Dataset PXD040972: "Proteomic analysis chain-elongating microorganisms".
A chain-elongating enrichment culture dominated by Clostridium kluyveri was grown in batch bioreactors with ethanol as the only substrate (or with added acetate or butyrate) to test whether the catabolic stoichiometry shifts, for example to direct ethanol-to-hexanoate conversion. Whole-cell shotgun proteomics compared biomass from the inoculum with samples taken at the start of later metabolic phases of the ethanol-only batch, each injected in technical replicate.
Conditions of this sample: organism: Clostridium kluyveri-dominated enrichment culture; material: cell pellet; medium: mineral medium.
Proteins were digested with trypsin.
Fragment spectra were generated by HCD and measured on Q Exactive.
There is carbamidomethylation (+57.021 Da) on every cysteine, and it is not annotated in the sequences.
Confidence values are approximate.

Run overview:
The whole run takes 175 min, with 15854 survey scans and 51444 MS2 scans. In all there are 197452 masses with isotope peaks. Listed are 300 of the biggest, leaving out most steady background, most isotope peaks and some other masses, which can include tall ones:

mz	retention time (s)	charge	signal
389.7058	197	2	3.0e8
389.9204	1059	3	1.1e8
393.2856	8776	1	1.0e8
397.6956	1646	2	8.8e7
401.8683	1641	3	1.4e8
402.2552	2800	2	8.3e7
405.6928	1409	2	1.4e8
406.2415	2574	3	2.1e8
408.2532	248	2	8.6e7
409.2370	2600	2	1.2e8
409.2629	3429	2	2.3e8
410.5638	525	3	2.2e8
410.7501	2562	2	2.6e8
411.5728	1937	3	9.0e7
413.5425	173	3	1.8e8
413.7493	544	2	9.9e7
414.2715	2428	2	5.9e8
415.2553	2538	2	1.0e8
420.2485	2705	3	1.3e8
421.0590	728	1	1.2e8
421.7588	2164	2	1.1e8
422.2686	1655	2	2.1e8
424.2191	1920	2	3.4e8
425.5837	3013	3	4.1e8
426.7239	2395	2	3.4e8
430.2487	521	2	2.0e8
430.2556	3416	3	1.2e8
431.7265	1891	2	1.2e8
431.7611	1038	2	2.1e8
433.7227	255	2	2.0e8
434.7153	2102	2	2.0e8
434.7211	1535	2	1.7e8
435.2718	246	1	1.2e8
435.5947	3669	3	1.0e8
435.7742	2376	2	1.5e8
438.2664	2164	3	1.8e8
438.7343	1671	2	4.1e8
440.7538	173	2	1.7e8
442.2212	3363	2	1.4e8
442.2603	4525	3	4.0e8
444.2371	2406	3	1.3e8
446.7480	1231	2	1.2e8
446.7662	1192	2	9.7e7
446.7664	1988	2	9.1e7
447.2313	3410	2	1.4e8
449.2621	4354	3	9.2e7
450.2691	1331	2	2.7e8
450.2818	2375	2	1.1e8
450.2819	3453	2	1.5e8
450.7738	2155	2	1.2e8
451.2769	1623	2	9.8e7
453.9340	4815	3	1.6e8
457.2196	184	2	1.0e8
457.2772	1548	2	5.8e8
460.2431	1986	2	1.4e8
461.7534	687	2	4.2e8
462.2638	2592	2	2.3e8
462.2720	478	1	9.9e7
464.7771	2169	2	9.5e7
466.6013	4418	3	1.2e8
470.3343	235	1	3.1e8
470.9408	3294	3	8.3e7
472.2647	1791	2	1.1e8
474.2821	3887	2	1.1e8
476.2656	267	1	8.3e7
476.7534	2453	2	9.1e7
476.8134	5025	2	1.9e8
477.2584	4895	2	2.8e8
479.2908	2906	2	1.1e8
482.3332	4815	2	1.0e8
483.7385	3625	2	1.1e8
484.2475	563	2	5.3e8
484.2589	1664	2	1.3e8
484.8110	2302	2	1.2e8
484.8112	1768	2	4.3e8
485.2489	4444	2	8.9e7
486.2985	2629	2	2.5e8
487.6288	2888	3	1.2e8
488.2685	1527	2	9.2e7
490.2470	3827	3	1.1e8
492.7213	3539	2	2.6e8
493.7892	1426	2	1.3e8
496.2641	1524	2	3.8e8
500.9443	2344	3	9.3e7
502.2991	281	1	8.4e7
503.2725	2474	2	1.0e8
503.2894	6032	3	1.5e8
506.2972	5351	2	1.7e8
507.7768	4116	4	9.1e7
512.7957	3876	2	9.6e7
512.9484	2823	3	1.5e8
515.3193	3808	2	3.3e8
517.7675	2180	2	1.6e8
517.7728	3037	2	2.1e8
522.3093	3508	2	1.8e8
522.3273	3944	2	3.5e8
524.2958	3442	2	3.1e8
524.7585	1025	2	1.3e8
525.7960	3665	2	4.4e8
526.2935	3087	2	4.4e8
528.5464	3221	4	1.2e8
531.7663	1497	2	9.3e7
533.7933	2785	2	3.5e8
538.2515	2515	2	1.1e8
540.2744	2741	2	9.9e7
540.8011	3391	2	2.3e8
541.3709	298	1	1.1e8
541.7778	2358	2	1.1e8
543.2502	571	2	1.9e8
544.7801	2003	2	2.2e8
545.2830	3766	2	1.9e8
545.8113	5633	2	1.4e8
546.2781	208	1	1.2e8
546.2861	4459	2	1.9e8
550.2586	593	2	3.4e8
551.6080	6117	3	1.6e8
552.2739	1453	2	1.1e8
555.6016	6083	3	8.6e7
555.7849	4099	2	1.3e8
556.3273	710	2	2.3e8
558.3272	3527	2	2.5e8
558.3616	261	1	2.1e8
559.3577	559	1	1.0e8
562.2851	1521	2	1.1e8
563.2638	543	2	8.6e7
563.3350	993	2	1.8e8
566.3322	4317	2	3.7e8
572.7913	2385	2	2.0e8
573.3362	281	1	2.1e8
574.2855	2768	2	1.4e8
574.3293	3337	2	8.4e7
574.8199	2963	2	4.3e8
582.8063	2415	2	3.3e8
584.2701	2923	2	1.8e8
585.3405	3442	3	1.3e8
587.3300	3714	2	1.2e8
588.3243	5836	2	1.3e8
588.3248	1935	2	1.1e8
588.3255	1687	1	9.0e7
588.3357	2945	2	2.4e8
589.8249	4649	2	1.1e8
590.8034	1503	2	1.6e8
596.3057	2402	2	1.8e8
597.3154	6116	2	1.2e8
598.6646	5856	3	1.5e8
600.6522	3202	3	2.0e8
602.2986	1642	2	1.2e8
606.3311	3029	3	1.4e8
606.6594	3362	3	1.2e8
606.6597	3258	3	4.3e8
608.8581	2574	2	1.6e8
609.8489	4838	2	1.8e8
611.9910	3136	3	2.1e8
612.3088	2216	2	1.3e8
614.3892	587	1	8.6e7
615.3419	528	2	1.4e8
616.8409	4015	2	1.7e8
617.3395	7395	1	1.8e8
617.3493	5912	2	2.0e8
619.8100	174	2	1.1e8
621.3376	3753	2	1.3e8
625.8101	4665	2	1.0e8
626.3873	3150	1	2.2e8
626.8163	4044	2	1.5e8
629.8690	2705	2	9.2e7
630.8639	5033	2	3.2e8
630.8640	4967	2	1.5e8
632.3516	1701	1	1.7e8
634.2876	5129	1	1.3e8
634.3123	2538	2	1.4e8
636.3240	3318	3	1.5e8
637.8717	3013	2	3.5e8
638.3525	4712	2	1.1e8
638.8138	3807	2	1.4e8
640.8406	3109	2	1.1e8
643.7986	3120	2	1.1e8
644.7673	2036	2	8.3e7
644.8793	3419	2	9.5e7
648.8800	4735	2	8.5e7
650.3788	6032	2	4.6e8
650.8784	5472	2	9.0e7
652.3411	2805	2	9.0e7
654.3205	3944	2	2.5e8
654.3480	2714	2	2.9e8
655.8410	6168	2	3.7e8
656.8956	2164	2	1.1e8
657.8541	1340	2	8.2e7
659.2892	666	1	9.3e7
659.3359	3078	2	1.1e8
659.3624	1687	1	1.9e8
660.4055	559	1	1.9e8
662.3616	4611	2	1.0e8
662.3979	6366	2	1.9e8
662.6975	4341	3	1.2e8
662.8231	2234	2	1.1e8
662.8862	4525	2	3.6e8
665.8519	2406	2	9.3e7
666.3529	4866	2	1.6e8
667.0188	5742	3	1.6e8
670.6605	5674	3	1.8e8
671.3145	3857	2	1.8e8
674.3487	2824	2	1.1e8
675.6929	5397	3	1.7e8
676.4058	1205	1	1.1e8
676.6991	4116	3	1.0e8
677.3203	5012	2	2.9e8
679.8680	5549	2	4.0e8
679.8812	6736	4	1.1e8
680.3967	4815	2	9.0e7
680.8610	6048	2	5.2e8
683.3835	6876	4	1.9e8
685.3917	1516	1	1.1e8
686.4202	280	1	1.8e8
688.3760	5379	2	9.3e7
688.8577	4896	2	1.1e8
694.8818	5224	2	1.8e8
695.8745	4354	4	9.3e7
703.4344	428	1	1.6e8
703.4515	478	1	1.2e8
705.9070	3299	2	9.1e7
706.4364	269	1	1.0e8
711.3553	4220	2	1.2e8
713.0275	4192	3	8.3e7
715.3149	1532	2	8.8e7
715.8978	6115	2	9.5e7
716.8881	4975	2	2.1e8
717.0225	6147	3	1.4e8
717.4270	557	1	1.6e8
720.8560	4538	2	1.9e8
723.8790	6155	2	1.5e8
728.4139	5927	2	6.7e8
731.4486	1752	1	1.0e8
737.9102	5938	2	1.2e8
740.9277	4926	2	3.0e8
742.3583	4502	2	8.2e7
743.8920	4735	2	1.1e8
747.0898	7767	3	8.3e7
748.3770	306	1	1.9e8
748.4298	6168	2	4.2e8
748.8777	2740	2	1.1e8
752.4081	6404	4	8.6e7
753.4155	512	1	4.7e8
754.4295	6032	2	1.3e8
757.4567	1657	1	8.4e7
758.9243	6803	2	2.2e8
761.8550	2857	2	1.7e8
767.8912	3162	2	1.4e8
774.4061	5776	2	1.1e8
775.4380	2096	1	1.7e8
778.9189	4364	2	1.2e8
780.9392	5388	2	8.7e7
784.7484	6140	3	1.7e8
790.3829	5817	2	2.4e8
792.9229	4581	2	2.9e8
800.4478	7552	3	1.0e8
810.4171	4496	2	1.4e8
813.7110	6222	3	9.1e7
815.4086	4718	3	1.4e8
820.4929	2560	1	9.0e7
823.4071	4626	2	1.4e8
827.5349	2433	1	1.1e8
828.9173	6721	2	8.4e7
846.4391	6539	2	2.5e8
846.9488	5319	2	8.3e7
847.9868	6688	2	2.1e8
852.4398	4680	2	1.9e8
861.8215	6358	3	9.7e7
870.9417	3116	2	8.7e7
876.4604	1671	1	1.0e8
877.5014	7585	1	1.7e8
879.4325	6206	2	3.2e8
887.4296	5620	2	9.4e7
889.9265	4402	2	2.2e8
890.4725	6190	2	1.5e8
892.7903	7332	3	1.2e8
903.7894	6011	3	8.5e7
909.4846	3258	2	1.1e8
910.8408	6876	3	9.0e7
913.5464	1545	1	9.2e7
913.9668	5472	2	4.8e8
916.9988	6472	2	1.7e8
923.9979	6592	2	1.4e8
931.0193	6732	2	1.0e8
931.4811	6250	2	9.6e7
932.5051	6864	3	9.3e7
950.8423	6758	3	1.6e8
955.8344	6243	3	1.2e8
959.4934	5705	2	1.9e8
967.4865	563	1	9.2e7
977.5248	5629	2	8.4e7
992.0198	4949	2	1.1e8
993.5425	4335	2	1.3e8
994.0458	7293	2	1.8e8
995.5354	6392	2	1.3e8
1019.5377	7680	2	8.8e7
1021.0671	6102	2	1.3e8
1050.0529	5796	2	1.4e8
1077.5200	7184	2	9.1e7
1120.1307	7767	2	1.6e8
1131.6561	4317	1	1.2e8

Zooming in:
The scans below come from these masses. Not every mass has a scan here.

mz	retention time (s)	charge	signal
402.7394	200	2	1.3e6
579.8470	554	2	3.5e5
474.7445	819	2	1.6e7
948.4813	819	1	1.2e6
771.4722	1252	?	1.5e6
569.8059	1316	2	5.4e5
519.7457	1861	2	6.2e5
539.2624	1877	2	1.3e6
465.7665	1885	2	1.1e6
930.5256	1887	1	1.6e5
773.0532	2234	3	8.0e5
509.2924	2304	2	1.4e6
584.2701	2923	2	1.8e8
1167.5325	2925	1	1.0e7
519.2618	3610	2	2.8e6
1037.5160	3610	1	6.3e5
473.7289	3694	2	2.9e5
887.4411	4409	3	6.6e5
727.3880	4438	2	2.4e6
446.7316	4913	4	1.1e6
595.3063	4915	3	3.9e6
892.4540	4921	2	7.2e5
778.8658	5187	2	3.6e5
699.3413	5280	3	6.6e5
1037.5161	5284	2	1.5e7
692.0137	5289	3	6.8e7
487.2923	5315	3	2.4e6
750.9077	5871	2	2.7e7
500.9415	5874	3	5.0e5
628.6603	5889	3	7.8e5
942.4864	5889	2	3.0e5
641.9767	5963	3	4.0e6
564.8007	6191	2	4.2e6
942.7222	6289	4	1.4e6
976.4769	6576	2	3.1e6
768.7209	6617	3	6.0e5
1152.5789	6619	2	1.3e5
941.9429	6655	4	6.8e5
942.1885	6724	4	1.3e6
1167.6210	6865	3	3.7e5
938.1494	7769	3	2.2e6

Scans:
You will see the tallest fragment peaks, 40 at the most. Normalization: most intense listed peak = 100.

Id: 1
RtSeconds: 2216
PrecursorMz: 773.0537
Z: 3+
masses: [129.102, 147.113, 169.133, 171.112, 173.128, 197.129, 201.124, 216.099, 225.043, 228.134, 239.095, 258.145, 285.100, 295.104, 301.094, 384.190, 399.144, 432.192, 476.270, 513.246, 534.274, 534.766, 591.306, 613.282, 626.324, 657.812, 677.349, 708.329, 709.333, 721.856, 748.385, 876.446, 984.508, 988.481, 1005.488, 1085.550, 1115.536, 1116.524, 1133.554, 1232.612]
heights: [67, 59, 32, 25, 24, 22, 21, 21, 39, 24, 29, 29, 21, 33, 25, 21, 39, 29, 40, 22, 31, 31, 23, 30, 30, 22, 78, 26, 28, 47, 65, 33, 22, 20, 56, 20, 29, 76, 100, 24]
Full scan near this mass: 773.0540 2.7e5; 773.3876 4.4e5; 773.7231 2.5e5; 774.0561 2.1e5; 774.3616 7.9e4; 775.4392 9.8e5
Peaks accounted for: y10 1133.554; y6 677.349; y10-NH3 1116.524; y1-H2O 129.102; y7 748.385; y1 147.113; y9 1005.488; y4 476.270; y8 876.446; int. PV-CO 169.133; b10-H2O++ 534.274; b10-NH3++ 534.766; b4 432.192; y10-H2O 1115.536; y2-H2O 258.145; b2 171.112; int. TV-CO 173.128; int. VQ 228.134; y11 1232.612; b9 984.508; int. PV 197.129; int. NT 216.099; int. TV 201.124; b10 1085.550
Assignment: LGNM(+15.99)KPVNNTVQQ(+0.98)QASNTVEK (prob. 95%)

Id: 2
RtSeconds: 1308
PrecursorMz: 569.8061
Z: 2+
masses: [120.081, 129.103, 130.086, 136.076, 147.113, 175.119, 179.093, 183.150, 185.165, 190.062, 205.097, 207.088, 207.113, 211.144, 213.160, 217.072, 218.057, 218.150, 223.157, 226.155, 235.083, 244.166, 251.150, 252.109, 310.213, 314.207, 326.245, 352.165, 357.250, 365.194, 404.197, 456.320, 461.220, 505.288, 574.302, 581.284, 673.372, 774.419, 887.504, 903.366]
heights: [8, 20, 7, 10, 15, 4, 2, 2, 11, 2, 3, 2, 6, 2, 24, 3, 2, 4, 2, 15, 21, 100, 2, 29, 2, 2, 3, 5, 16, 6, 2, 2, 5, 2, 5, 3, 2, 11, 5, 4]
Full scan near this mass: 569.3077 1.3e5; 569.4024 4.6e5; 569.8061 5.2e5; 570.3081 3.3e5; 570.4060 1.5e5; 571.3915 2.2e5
Peaks accounted for: y2 244.166; b2 252.109; int. VI 213.160; b2-NH3 235.083; y1-H2O 129.103; y1 147.113; y2-H2O 226.155; int. VI-CO 185.165; y7 774.419; y1-NH3 130.086; b3 365.194; y5 574.302; y8 887.504; y4 461.220; y3 404.197; int. HI-CO 223.157; y6 673.372; int. ITV 314.207; int. HI 251.150
Assignment: NHITVIGCPK (prob. 99%)

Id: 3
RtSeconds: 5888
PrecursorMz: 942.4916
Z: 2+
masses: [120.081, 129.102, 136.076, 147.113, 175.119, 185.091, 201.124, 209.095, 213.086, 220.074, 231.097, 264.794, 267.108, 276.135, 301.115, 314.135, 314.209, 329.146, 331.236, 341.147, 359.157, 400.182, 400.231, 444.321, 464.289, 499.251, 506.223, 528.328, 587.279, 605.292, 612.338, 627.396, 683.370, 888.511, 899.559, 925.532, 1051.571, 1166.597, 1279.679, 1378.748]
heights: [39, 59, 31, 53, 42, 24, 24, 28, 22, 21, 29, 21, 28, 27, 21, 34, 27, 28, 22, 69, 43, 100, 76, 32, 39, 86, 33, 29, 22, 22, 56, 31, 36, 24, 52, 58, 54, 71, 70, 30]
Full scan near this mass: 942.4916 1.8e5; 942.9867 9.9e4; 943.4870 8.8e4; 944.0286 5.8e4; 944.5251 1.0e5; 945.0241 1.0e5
Peaks accounted for: y3 400.231; y9 1166.597; y10 1279.679; b3-H2O 341.147; y8 1051.571; b3 359.157; y1 175.119; F immonium 120.081; b4 506.223; y5 627.396; Y immonium 136.076; y11 1378.748; y4 528.328; b2 231.097; int. QF 276.135; y7 888.511; b5 605.292; b2-H2O 213.086; b5-H2O 587.279
Assignment: ETQFVLDYFNVKPQR (prob. 90%)

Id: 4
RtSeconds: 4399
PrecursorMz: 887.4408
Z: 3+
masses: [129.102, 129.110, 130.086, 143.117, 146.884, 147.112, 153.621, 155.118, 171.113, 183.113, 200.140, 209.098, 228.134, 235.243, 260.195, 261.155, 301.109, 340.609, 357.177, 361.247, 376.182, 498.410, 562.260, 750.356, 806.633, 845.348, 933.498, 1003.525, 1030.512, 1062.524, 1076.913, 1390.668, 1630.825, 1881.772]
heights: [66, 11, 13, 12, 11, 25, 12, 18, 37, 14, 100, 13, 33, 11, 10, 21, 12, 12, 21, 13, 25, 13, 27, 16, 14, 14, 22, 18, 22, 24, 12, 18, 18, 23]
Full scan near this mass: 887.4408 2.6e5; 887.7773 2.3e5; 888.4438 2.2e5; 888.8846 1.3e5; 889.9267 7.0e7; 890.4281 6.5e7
Peaks accounted for: a2 200.140; y1-H2O 129.102; b2 228.134; y1 147.112; y9 1062.524; b9 1030.512; y8 933.498; b3 357.177; y14 1630.825; b13++ 750.356; y1-NH3 130.086; y3 361.247; y2 260.195
Assignment: NIESEKDLTPEKDVESEENLTLK (prob. 90%)

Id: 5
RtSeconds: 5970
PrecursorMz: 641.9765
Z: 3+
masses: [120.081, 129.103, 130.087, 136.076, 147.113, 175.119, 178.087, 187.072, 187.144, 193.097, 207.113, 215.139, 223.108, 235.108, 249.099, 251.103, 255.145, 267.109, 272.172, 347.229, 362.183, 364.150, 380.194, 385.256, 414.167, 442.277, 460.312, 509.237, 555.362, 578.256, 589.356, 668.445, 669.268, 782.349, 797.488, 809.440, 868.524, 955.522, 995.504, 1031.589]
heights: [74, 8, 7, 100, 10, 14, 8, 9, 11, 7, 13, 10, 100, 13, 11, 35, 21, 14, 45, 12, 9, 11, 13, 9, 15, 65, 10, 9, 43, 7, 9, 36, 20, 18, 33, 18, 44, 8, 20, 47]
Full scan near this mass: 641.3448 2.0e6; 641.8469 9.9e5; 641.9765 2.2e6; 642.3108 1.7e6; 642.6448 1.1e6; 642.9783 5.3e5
Peaks accounted for: Y immonium 136.076; F immonium 120.081; y9 995.504; b5 669.268; y7 809.440; b6 782.349; b2 267.109; b3 380.194; y3 347.229; b2-H2O 249.099; y1 147.113; y4 460.312; y5 589.356; b4 509.237; b3-H2O 362.183; y1-H2O 129.103; y1-NH3 130.087
Assignment: EHLECLFGEGYELTVK (prob. 99%)

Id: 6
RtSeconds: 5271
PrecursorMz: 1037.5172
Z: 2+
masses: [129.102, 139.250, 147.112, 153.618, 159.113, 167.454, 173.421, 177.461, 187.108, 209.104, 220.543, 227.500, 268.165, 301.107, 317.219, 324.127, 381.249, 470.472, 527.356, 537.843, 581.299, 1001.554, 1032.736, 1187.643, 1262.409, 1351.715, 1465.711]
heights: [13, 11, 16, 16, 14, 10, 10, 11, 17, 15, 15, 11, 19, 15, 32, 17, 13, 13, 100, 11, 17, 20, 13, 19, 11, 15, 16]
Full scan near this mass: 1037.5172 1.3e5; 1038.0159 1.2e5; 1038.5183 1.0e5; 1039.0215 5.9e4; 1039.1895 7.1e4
Peaks accounted for: y5 527.356; y3 317.219; y9 1001.554; y11 1187.643; b3-H2O 268.165; b2 187.108; y1 147.112; int. AH 209.104; a2 159.113; int. LPIG 381.249; y1-H2O 129.102
Assignment: SVVDAHDYSVSCNLPIGLK (prob. 90%)

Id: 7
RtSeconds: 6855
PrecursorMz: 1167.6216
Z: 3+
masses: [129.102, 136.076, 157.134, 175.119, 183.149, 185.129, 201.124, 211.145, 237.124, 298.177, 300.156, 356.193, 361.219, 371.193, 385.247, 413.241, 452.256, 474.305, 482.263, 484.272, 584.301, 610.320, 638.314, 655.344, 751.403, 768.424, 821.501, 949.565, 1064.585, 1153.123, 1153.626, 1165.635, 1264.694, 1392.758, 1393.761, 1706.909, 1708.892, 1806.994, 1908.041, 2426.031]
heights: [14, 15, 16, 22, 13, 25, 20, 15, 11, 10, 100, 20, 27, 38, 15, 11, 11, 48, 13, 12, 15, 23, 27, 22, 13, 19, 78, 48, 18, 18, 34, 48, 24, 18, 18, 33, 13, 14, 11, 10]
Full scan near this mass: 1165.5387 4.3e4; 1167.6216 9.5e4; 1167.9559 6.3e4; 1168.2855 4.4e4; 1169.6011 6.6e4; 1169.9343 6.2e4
Peaks accounted for: none
Assignment: none found

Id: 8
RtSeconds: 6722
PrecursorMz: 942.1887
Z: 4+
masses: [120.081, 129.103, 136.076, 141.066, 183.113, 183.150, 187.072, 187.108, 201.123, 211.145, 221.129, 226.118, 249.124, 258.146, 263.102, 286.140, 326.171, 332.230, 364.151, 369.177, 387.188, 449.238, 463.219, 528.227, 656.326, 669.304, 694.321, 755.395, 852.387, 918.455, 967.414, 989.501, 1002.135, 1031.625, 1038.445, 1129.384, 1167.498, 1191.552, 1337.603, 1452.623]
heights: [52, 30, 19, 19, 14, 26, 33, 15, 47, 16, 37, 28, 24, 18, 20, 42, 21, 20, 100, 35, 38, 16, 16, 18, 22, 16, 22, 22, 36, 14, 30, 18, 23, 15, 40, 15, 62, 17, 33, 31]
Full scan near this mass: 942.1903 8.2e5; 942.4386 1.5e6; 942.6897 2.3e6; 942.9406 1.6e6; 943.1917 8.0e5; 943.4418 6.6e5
Peaks accounted for: int. TFD 364.151; y11 1167.498; F immonium 120.081; int. VT 201.123; b3 286.140; y10 1038.445; b4 387.188; int. TF-CO 221.129; y8 852.387; b4-H2O 369.177; y13 1337.603; b2 187.072; y14 1452.623; y9 967.414; y1-H2O 129.103; int. LP-CO 183.150; int. TF 249.124; y28+++ 1002.135; int. PIDSDK 656.326; y6 694.321; int. DLP 326.171; int. FD 263.102; y3 332.230; Y immonium 136.076; int. PIDSD 528.227; a3 258.146; int. LP 211.145; y13++ 669.304; int. DVTF 463.219; int. VT-H2O 183.113
Assignment: ADVTFDLPIDSDKVYASDFTLN(+0.98)GIEADSASCDGKK (prob. 85%); else another sequence or form (prob. 15%)

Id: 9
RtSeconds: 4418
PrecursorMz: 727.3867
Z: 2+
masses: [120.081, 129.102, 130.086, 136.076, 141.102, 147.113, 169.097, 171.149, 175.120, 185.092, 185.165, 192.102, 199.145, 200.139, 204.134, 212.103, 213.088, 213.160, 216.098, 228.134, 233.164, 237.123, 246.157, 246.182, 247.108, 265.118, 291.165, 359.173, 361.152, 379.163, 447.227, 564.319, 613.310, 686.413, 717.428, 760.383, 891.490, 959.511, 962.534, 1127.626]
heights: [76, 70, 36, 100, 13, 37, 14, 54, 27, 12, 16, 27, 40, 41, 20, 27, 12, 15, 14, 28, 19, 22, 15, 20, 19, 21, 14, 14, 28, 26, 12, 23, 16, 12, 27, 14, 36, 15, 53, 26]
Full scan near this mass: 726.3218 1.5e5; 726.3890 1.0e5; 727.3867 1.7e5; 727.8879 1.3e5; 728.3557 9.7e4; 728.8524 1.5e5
Peaks accounted for: Y immonium 136.076; F immonium 120.081; y1-H2O 129.102; y9 962.534; int. NL-CO 200.139; y1 147.113; y1-NH3 130.086; y8 891.490; b3-H2O 361.152; int. NL 228.134; int. PN 212.103; y6 717.428; b3 379.163; a2 237.123; b2 265.118; y2 246.182; b2-H2O 247.108; int. IV-CO 185.165; int. IV 213.160; int. PNF 359.173; int. TN 216.098; int. SP 185.092
Assignment: YTNLASSPNFIVK (prob. 95%)

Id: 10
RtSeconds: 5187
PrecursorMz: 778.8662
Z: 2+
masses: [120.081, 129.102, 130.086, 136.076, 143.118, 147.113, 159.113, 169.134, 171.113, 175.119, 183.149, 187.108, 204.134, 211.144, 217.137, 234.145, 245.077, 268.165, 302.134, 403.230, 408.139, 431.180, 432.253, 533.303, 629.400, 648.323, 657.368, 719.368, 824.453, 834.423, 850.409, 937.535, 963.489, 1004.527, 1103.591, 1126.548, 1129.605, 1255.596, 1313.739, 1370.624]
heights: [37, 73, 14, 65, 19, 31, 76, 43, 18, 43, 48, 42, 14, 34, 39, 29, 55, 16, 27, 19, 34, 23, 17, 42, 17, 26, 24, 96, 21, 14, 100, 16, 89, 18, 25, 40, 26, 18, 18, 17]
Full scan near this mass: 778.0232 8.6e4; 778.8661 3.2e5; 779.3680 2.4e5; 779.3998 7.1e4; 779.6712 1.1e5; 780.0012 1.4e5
Peaks accounted for: y8 850.409; y7 719.368; y9 963.489; a2 159.113; Y immonium 136.076; int. DE 245.077; b2 187.108; y5 533.303; y10 1126.548; int. DEY 408.139; b3 302.134; b4 431.180; y11 1255.596; y4 432.253; y12 1370.624
Assignment: SVDEYLMGETSLRG (prob. 99%)

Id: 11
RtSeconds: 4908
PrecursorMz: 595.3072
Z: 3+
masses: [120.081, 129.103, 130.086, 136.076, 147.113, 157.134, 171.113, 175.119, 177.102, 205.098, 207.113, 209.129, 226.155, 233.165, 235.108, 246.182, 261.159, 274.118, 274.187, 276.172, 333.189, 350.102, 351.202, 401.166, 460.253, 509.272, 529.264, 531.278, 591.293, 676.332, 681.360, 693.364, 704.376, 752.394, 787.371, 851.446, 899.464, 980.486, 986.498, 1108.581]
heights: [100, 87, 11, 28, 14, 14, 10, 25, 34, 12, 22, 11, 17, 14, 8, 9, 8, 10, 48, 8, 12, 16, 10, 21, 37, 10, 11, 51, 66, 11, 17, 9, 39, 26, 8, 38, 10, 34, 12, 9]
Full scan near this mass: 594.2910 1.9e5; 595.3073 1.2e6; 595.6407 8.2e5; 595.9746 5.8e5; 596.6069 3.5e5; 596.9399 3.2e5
Peaks accounted for: F immonium 120.081; y5 591.293; y2 274.187; y6 704.376; y7 851.446; y4 460.253; y8 980.486; y1 175.119; int. PTSD 401.166; b2 226.155; int. FL-CO 233.165; b5 529.264; b2-NH3 209.129; b6 676.332; y9 1108.581; int. FK 276.172; int. FL 261.159
Assignment: KPTSDFKEFLMGEVR (prob. 99%)

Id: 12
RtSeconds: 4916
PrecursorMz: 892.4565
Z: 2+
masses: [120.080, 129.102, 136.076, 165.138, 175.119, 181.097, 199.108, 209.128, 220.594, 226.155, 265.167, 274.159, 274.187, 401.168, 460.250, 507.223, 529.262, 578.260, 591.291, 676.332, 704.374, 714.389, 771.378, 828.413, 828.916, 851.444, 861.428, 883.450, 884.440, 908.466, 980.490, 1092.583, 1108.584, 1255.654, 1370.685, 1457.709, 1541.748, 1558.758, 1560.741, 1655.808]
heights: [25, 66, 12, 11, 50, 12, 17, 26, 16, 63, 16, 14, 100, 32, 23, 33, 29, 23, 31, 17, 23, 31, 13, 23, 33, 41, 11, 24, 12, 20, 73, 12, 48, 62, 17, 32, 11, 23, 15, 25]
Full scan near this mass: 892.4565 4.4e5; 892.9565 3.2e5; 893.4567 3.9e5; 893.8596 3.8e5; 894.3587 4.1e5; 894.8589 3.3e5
The same neutral mass as scan 11, at another charge and at about the same time. Recurring here: scan 11's y1, y2, y4, y5, y6, y7, y8 and y9.
Peaks accounted for: y2 274.187; y8 980.490; b2 226.155; y10 1255.654; y1 175.119; y9 1108.584; y7 851.444; y14++ M+1 828.916; int. PTSD 401.168; y12 1457.709; y5 591.291; b5 529.262; b2-NH3 209.128; y14 1655.808; F immonium 120.080; prec-H2O++ 883.450; y13 1558.758; y6 704.374; y14++ 828.413; y4 460.250; y11 1370.685; int. PT 199.108; b6 676.332; y13-NH3++ 771.378; int. PT-H2O 181.097; y13-NH3 1541.748
Assignment: KPTSDFKEFLMGEVR (prob. 99%)

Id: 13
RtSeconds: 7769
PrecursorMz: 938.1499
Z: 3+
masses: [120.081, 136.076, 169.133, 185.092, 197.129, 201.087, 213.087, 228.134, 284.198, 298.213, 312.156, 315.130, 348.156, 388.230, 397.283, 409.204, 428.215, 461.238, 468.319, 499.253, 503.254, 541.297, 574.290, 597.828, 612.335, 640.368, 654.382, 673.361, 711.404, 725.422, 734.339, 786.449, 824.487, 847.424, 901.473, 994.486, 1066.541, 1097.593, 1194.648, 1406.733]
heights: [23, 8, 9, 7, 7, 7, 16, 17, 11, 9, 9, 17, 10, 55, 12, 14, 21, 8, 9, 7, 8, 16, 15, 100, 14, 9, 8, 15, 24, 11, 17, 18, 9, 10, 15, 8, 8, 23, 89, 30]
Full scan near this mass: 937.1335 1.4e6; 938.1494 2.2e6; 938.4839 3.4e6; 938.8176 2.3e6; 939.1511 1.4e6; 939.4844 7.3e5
Peaks accounted for: y12++ 597.828; y12 1194.648; y4 388.230; b12 1406.733; y11 1097.593; F immonium 120.081; y8 786.449; b6 734.339; b2 228.134; int. PD 213.087; y6 574.290; y7 673.361; y9 901.473; int. IVA 284.198; b7 847.424; int. FAE 348.156; int. VPD 312.156; int. VP-CO 169.133; b8 994.486; Y immonium 136.076; int. EIFA 461.238; y5 503.254; int. AE 201.087; int. VP 197.129; int. PD-CO 185.092
Assignment: INVDYEIFAEIVPDPPVDIVAN(+0.98)GVGR (prob. 99%)

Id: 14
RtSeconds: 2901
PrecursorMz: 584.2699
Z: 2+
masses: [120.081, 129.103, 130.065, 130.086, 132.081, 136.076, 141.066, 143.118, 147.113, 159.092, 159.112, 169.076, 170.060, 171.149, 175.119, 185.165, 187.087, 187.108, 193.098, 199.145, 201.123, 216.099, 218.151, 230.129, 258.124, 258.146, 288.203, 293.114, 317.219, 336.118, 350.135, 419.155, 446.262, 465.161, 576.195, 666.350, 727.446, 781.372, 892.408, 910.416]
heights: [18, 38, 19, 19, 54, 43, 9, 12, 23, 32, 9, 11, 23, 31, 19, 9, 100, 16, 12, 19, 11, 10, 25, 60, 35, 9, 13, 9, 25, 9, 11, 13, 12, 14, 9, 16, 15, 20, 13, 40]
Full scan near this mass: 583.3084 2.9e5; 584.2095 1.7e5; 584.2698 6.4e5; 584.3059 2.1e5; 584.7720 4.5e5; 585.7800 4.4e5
Peaks accounted for: a2 230.129; Y immonium 136.076; y8 910.416; y1-H2O 129.103; b2 258.124; W immonium 159.092; y3 317.219; y2 218.151; y1 147.113; y7 781.372; y1-NH3 130.086; y6 666.350; int. EDGY 465.161; y8-H2O 892.408; y4 446.262; int. GYE 350.135; y2-NH3 201.123; int. YE 293.114; int. DGY 336.118
Assignment: AWEDGYEVAK (prob. 99%)

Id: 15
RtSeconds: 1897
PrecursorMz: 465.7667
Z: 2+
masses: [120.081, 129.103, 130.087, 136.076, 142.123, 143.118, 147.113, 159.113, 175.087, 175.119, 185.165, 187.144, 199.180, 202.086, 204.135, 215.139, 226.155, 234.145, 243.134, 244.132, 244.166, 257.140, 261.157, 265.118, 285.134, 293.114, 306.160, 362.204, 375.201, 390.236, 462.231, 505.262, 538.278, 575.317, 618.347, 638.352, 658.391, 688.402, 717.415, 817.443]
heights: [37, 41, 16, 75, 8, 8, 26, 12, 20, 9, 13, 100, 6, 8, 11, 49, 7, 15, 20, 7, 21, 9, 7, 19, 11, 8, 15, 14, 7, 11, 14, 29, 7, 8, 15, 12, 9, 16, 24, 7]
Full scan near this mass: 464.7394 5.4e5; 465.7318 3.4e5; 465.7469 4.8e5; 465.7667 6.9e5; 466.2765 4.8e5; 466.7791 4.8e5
Peaks accounted for: a2 215.139; y1-H2O 129.103; y1 147.113; b2 243.134; y1-NH3 130.087; y6 688.402; y4 462.231; y5 575.317; y2-NH3 244.132; y3 375.201; y2 261.157; y7 817.443
Assignment: IELLSNNK (prob. 99%)

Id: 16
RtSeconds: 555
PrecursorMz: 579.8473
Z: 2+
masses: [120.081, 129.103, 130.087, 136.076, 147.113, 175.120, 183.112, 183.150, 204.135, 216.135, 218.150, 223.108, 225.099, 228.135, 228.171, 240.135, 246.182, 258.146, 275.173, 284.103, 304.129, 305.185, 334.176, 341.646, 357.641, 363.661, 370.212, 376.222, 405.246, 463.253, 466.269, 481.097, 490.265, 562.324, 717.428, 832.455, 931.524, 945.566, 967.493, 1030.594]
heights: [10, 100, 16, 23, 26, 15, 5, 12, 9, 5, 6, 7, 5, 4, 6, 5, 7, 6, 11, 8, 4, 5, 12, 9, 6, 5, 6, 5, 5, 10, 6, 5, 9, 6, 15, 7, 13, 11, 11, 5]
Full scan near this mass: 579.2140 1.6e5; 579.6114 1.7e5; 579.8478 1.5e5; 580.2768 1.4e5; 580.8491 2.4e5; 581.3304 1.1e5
Peaks accounted for: y1-H2O 129.103; y1 147.113; y1-NH3 130.087; y9 931.524; y2 275.173; y4 463.253; y8 832.455; y5 562.324; y2-NH3 258.146; y9++ 466.269; int. VVGN 370.212; b2 228.171; y10 1030.594; y3 376.222
Assignment: KVVGNVVSTQK (prob. 99%)

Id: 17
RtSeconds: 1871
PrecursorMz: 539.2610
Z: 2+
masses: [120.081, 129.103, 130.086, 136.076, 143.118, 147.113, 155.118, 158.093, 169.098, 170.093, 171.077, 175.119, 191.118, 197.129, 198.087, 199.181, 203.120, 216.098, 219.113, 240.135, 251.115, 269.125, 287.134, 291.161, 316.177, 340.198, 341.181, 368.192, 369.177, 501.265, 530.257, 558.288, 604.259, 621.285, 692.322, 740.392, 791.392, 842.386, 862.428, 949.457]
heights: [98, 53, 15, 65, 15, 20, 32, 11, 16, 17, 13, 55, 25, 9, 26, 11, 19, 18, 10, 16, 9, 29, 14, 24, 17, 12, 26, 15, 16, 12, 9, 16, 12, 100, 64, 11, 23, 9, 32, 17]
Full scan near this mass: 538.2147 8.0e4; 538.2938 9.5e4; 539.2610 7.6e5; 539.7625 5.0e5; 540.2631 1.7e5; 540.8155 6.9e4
Peaks accounted for: y5 621.285; y6 692.322; y1 175.119; y8 862.428; b3-H2O 269.125; b2-H2O 198.087; y7 791.392; b2 216.098; y9 949.457; int. AP 169.098; b4-NH3 369.177; int. APA 240.135; b4-H2O 368.192; b3 287.134; y5-NH3 604.259; y1-NH3 158.093; prec-H2O++ 530.257
Assignment: QSAVAPAM(+15.99)MR (prob. 55%); else QSAVAPAMM(+15.99)R (prob. 45%)
The site of the modification is ambiguous.

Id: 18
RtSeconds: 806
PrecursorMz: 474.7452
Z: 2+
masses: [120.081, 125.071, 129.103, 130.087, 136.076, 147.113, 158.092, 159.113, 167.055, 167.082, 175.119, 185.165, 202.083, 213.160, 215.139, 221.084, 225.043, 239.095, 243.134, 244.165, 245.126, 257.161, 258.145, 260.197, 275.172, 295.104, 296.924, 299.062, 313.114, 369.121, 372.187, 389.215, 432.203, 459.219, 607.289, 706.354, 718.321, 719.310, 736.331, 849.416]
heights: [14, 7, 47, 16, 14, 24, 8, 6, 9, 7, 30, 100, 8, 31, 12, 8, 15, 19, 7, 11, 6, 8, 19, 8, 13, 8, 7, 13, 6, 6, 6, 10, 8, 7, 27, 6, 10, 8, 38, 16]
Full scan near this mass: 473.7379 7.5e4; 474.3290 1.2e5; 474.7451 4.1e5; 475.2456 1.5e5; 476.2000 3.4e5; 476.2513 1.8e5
Peaks accounted for: a2 185.165; y1-H2O 129.103; y6 736.331; b2 213.160; y5 607.289; y1 147.113; y2-NH3 258.145; y7 849.416; y1-NH3 130.087; y2 275.172; int. LE-CO 215.139; y3 389.215; y6-H2O 718.321; int. SN 202.083; y2-H2O 257.161; y6-NH3 719.310; y4-NH3 459.219; int. LE 243.134; y3-NH3 372.187
Assignment: VLEMSNQK (prob. 99%)

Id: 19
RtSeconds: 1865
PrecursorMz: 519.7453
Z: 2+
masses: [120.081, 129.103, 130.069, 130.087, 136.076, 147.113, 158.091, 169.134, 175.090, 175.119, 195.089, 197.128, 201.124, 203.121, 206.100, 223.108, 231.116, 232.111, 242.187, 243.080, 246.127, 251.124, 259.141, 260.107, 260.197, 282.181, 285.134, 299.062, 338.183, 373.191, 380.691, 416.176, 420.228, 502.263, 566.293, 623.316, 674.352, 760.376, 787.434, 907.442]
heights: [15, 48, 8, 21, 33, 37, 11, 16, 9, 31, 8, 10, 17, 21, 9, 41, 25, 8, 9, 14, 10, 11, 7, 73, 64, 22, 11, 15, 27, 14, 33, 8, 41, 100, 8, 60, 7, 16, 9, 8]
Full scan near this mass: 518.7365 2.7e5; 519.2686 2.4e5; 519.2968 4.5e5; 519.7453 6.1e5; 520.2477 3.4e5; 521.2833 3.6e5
Peaks accounted for: y5 623.316; Y immonium 136.076; y6++ 380.691; y1 175.119; y2 338.183; y6 760.376; F immonium 120.081; a2 251.124; y1-NH3 158.091; y7 907.442; b3 416.176; y4 566.293
Assignment: MFHGVEYR (prob. 99%)

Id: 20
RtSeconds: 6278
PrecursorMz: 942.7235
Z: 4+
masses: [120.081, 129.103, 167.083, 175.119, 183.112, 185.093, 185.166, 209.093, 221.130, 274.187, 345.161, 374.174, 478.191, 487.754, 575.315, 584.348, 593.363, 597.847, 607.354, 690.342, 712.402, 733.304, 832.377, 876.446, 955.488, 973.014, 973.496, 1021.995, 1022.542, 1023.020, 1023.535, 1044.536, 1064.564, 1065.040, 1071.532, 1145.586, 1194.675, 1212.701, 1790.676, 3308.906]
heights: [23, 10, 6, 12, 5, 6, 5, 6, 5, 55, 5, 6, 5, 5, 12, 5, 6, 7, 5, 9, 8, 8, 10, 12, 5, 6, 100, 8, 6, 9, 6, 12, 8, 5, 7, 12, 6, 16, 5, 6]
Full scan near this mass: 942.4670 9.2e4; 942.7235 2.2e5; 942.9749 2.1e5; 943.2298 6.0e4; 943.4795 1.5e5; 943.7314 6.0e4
Peaks accounted for: y9 973.496; y2 274.187; F immonium 120.081; b12 1212.701; y11 1145.586; y10 1044.536; y8 876.446; y5 575.315; y1 175.119; y6 690.342; int. PEFTEE 733.304; b7 712.402; b20-NH3++ 1064.564; b12-H2O++ 597.847; int. PS 185.093; int. PEF 374.174; int. PS-H2O 167.083; b18++ 973.014; b12-H2O 1194.675; b19++ 1022.542; y9-H2O 955.488
Assignment: KGILNADKASTIPEFTEEVTFNDTTAPSVDSVDVR selected as M+1 (prob. 85%); else another sequence or form (prob. 15%)

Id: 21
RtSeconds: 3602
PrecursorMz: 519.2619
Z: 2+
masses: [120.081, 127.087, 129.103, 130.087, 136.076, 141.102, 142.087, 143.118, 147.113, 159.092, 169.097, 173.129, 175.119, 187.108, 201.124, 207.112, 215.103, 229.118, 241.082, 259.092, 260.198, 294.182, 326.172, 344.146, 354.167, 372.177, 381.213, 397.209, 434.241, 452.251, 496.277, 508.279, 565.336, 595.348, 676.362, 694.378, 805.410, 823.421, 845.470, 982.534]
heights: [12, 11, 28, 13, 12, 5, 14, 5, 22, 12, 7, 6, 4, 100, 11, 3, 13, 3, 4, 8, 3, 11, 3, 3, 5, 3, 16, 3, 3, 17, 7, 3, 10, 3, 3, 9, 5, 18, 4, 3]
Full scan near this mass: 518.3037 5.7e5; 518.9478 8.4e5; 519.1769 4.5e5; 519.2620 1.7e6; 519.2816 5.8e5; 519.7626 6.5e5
Peaks accounted for: a2 187.108; y1-H2O 129.103; y1 147.113; y7 823.421; y4 452.251; y3 381.213; y1-NH3 130.087; b2 215.103; F immonium 120.081; int. VE-CO 201.124; y2 294.182; y5 565.336; y6 694.378; int. EE 259.092; y7-H2O 805.410; int. EEI-H2O 354.167; int. EE-H2O 241.082; int. EEI 372.177; y6-H2O 676.362; b3 344.146; int. VE 229.118; y4-H2O 434.241
Assignment: DVEEIASFK (prob. 99%)

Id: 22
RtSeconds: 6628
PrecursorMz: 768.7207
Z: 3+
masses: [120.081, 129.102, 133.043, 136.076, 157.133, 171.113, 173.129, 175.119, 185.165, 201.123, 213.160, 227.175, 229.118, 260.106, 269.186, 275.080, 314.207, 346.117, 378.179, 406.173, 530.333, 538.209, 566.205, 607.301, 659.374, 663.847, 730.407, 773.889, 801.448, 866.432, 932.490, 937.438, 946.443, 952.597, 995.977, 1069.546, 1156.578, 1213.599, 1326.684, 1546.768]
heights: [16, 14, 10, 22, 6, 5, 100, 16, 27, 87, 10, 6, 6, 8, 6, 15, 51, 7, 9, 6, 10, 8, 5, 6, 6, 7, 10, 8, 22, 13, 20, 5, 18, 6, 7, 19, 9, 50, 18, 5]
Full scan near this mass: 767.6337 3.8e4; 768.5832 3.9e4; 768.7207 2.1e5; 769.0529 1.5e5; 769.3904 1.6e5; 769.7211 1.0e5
Peaks accounted for: a2 173.129; b2 201.123; b3 314.207; y11 1213.599; int. LV-CO 185.165; Y immonium 136.076; y7 801.448; y8 932.490; y9 1069.546; y18++ 946.443; y12 1326.684; y1 175.119; int. CGG 275.080; y17++ 866.432; int. LV 213.160; y6 730.407; C(cam) immonium 133.043; y4 530.333; y10 1156.578; int. VC 260.106; y14++ 773.889; int. CGGA 346.117; y12++ 663.847; y19++ 995.977; y5 659.374; y11++ 607.301; int. IL 227.175; y14 1546.768; y18-H2O++ 937.438; int. IG 171.113
Assignment: SILVCGGAGYIGSHMAAELLER (prob. 99%)

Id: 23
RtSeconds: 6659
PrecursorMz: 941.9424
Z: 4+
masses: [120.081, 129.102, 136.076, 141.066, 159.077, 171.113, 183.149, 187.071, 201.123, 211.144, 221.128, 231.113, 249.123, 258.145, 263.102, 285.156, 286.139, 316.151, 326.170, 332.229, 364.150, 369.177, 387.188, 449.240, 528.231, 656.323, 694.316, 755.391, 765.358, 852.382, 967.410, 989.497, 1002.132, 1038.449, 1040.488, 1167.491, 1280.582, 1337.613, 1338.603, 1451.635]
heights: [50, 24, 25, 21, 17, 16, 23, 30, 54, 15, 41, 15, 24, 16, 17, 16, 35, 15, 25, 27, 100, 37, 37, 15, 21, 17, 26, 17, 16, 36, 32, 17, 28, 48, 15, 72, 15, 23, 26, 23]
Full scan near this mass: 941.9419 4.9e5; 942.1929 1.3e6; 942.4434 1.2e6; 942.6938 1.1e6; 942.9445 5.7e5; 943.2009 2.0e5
Relative to scan 8, this peptide measures about 0.99 Da lighter. The peaks in common include scan 8's b4, y3, y6, y8, y9, y10, y11 and y13. Moved by the same mass: scan 8's y14 to 1451.635.
Peaks accounted for: int. TFD 364.150; y11 1167.491; int. VT 201.123; F immonium 120.081; y10 1038.449; int. TF-CO 221.128; b4-H2O 369.177; b4 387.188; y8 852.382; b3 286.139; y9 967.410; b2 187.071; y3 332.229; y6 694.316; int. DLP 326.170; Y immonium 136.076; int. TF 249.123; y1-H2O 129.102; y14 1451.635; int. LP-CO 183.149; y13 1337.613; int. PIDSD 528.231; int. PIDSDK 656.323; a2 159.077; int. FD 263.102; y7 765.358; int. LNG 285.156; int. GI 171.113; a3 258.145; int. TF-H2O 231.113; int. LP 211.144; int. DVT 316.151; y12 1280.582
Assignment: ADVTFDLPIDSDKVYASDFTLNGIEADSASCDGKK (prob. 90%)

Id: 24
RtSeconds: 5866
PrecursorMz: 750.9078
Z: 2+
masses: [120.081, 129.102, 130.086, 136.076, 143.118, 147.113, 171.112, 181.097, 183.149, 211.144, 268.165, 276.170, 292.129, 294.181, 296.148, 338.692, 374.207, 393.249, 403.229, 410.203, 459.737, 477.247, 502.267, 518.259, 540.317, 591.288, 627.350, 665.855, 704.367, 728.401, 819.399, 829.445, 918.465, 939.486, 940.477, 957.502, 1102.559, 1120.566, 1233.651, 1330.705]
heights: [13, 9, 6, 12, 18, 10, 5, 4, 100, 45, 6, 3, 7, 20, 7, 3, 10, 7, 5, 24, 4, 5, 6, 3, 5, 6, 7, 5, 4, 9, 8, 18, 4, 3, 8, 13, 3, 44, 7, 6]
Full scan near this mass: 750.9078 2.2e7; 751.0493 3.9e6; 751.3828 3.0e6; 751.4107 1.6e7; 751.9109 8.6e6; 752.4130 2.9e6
Peaks accounted for: int. PI-CO 183.149; int. PI 211.144; y9 1120.566; y2 294.181; a2 143.118; y7 829.445; y8 957.502; F immonium 120.081; Y immonium 136.076; int. PIY 374.207; y1 147.113; y1-H2O 129.102; y6 728.401; y8-NH3 940.477; y10 1233.651; y3 393.249; int. YQ 292.129; y5 627.350; int. PIYQ 502.267; y1-NH3 130.086; y11 1330.705; b3 268.165; y11++ 665.855; y4 540.317; b2 171.112; y8-H2O 939.486; y9-H2O 1102.559; y2-H2O 276.170
Assignment: AVPIYQTTSFVFK (prob. 99%)

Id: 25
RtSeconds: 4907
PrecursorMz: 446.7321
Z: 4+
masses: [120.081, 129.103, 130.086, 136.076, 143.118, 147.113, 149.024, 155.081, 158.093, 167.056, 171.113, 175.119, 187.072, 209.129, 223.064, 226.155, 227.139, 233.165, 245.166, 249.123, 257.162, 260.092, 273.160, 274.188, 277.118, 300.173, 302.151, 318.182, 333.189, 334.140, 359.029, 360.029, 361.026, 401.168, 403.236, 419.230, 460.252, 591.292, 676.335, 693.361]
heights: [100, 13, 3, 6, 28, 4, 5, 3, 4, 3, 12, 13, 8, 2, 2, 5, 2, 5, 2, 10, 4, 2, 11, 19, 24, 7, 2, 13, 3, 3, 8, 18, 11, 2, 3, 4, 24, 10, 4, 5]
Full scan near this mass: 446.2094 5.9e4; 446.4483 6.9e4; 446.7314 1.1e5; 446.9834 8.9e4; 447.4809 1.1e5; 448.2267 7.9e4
The same neutral mass as scan 11, at another charge and at about the same time. Recurring here: scan 11's b2, b6, y1, y2, y4 and y5.
Peaks accounted for: F immonium 120.081; y4 460.252; int. EF 277.118; y2 274.188; y1 175.119; int. EF-CO 249.123; y5 591.292; int. GE 187.072; b2 226.155; y2-NH3 257.162; y1-NH3 158.093; b6 676.335; int. PTSD 401.168; b2-NH3 209.129
Assignment: KPTSDFKEFLMGEVR (prob. 99%)

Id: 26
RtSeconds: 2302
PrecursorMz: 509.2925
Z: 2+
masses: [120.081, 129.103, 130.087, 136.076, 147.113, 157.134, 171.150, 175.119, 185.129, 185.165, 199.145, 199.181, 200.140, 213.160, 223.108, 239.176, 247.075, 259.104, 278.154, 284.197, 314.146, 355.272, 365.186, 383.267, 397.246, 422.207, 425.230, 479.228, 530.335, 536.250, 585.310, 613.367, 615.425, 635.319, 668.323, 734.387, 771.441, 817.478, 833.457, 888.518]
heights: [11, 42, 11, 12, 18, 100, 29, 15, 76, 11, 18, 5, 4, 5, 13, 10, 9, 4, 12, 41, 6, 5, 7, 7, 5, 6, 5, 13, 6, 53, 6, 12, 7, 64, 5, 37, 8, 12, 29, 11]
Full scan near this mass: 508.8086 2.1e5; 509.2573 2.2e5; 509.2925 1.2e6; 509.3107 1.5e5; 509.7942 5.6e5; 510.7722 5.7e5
Peaks accounted for: a2 157.134; b2 185.129; y7 635.319; y6 536.250; y1-H2O 129.103; b3 284.197; y8 734.387; y9 833.457; int. VV-CO 171.150; y1 147.113; int. VV 199.145; y5 479.228; y2 278.154; int. IV-CO 185.165; y1-NH3 130.087; y3 365.186; b4 383.267; y4 422.207; a4 355.272; int. IV 213.160; int. GGGS 259.104
Assignment: AIVVVGGGSMK (prob. 55%); else AVIVVGGGSMK (prob. 20%); else another sequence or form (prob. 25%)
These differ by one swap of neighbours.

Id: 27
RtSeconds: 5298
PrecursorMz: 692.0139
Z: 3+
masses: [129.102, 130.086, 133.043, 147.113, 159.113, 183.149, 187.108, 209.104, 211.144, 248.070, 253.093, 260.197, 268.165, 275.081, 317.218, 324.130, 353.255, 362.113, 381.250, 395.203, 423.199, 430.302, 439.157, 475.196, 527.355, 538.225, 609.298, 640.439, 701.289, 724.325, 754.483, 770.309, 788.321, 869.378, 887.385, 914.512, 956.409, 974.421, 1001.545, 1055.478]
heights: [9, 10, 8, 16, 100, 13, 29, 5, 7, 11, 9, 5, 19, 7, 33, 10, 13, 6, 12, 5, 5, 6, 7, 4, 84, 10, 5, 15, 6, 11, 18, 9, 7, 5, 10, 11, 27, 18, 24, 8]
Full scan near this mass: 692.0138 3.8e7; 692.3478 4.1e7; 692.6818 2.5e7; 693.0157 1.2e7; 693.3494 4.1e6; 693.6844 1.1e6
Same neutral mass as scan 6, in a different charge state and at about the same time. Shared peaks include scan 6's b2, y1, y3, y5 and y9.
Peaks accounted for: y3++ 159.113; y5 527.355; y3 317.218; b2 187.108; b9-H2O 956.409; y9 1001.545; b3-H2O 268.165; y7 754.483; b9 974.421; y1 147.113; y6 640.439; int. LP-CO 183.149; int. LPIG 381.250; int. SC 248.070; y8 914.512; b7 724.325; y1-NH3 130.086; b8 887.385; int. DAH 324.130; int. HD 253.093; y1-H2O 129.102; b10-H2O 1055.478; C(cam) immonium 133.043; int. LP 211.144; int. CN 275.081; int. DAHD 439.157; int. SCN 362.113; y4 430.302; b6 609.298; int. AH 209.104; y2 260.197; b8-H2O 869.378; int. VDAH 423.199; int. SCNL 475.196
Assignment: SVVDAHDYSVSCNLPIGLK (prob. 99%)

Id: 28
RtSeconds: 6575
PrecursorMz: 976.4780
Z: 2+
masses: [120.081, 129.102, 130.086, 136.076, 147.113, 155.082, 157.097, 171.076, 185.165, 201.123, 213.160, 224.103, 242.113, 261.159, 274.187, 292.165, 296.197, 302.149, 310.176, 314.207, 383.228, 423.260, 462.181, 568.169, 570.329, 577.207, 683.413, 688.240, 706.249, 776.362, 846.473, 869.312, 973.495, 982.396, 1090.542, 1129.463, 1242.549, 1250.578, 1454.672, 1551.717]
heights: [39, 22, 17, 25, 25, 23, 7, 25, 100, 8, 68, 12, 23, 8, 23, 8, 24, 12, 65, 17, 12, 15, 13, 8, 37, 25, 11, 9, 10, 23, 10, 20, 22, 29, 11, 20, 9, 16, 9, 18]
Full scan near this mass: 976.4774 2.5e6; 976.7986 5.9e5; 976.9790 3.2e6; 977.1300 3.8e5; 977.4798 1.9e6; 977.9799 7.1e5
Peaks accounted for: a2 185.165; b2 213.160; y2 310.176; F immonium 120.081; y4 570.329; Y immonium 136.076; y1 147.113; int. PGFCD 577.207; b3-H2O 296.197; y12++ 776.362; int. PG 155.082; int. SPG 242.113; y1-H2O 129.102; y12 1551.717; y1-NH3 130.086; b3 314.207; y9 1250.578; y3 423.260; int. PGFC 462.181; int. SPG-H2O 224.103; int. PGF 302.149; b4-H2O 383.228; y5 683.413; y8 1090.542; y6 846.473; int. PGFCDE 706.249; y11 1454.672; int. VT 201.123; int. IF 261.159; y2-H2O 292.165; int. CDEY 568.169
Assignment: IVTSPGFCDEYIFIYK (prob. 99%)

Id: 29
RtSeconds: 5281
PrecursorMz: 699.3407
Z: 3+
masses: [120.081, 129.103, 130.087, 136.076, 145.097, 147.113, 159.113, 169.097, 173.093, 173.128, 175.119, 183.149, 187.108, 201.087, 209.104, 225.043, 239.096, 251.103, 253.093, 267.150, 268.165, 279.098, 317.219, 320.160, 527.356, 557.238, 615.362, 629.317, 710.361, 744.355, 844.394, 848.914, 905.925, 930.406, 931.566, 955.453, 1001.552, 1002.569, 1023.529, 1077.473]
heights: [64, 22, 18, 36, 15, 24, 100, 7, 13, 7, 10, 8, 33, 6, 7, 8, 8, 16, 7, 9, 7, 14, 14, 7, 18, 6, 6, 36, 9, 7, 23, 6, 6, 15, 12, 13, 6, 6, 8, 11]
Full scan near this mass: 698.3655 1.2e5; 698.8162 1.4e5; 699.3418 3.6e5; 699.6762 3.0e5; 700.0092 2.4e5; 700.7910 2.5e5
Peaks accounted for: y3++ 159.113; Y immonium 136.076; b2 187.108; y1 147.113; y1-H2O 129.103; y5 527.356; y1-NH3 130.087; int. YS 251.103; y3 317.219; y17++ 955.453; int. AH 209.104; b3-H2O 268.165; b2-H2O 169.097; y16++ 905.925; y9 1001.552
Assignment: SVVDAHDYSVSCNLPIGLK with a sodium ion in place of a proton (+21.982 Da); the site is not settled (prob. 40%); else another sequence or form (prob. 60%)

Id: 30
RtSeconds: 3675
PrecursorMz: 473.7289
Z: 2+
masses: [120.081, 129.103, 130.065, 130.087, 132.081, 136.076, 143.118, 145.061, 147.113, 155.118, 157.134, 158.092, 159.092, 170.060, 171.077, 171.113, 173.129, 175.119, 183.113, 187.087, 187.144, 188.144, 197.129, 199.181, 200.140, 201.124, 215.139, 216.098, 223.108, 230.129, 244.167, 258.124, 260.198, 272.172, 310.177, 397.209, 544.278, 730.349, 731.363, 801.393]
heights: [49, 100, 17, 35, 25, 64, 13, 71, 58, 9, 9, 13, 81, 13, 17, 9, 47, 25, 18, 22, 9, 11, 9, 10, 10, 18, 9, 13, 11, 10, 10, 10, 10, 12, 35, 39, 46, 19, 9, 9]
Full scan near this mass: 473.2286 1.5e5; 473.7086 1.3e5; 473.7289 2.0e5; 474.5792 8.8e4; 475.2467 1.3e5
Peaks accounted for: y1-H2O 129.103; W immonium 159.092; b2 145.061; Y immonium 136.076; y1 147.113; F immonium 120.081; y4 544.278; y3 397.209; y1-NH3 130.087; y2 310.177; b3 216.098; int. AW 258.124; int. AW-CO 230.129; y6 801.393
Assignment: SGAWFSYK selected as M+1 (prob. 99%)

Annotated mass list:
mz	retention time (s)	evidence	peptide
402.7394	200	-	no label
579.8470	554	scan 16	KVVGNVVSTQK
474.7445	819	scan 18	VLEMSNQK
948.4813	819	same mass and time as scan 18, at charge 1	VLEMSNQK
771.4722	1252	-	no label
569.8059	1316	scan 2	NHITVIGCPK
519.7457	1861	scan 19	MFHGVEYR
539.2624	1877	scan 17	QSAVAPAM(+15.99)MR (site uncertain)
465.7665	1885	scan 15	IELLSNNK
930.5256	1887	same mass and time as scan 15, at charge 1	IELLSNNK
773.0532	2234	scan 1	LGNM(+15.99)KPVNNTVQQ(+0.98)QASNTVEK
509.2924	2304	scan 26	AIVVVGGGSMK (uncertain)
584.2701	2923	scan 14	AWEDGYEVAK
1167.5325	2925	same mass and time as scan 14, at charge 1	AWEDGYEVAK
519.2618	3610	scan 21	DVEEIASFK
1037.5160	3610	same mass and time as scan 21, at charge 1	DVEEIASFK
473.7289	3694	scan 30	SGAWFSYK selected as M+1
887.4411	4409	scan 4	NIESEKDLTPEKDVESEENLTLK
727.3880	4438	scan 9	YTNLASSPNFIVK
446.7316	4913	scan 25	KPTSDFKEFLMGEVR
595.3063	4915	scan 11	KPTSDFKEFLMGEVR
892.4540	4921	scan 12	KPTSDFKEFLMGEVR
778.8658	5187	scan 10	SVDEYLMGETSLRG
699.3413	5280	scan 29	SVVDAHDYSVSCNLPIGLK and a sodium ion in place of a proton (+21.982 Da), position not fixed by the fragments (only a guess)
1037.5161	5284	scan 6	SVVDAHDYSVSCNLPIGLK
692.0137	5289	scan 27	SVVDAHDYSVSCNLPIGLK
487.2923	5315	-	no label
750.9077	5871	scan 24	AVPIYQTTSFVFK
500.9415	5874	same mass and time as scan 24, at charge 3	AVPIYQTTSFVFK
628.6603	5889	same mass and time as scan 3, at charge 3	ETQFVLDYFNVKPQR
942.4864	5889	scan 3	ETQFVLDYFNVKPQR
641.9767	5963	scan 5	EHLECLFGEGYELTVK
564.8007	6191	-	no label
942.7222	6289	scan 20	KGILNADKASTIPEFTEEVTFNDTTAPSVDSVDVR selected as M+1
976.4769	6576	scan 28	IVTSPGFCDEYIFIYK
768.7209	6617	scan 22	SILVCGGAGYIGSHMAAELLER
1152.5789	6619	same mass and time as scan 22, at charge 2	SILVCGGAGYIGSHMAAELLER
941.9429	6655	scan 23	ADVTFDLPIDSDKVYASDFTLNGIEADSASCDGKK
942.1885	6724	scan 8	ADVTFDLPIDSDKVYASDFTLN(+0.98)GIEADSASCDGKK
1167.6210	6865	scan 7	no label
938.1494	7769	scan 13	INVDYEIFAEIVPDPPVDIVAN(+0.98)GVGR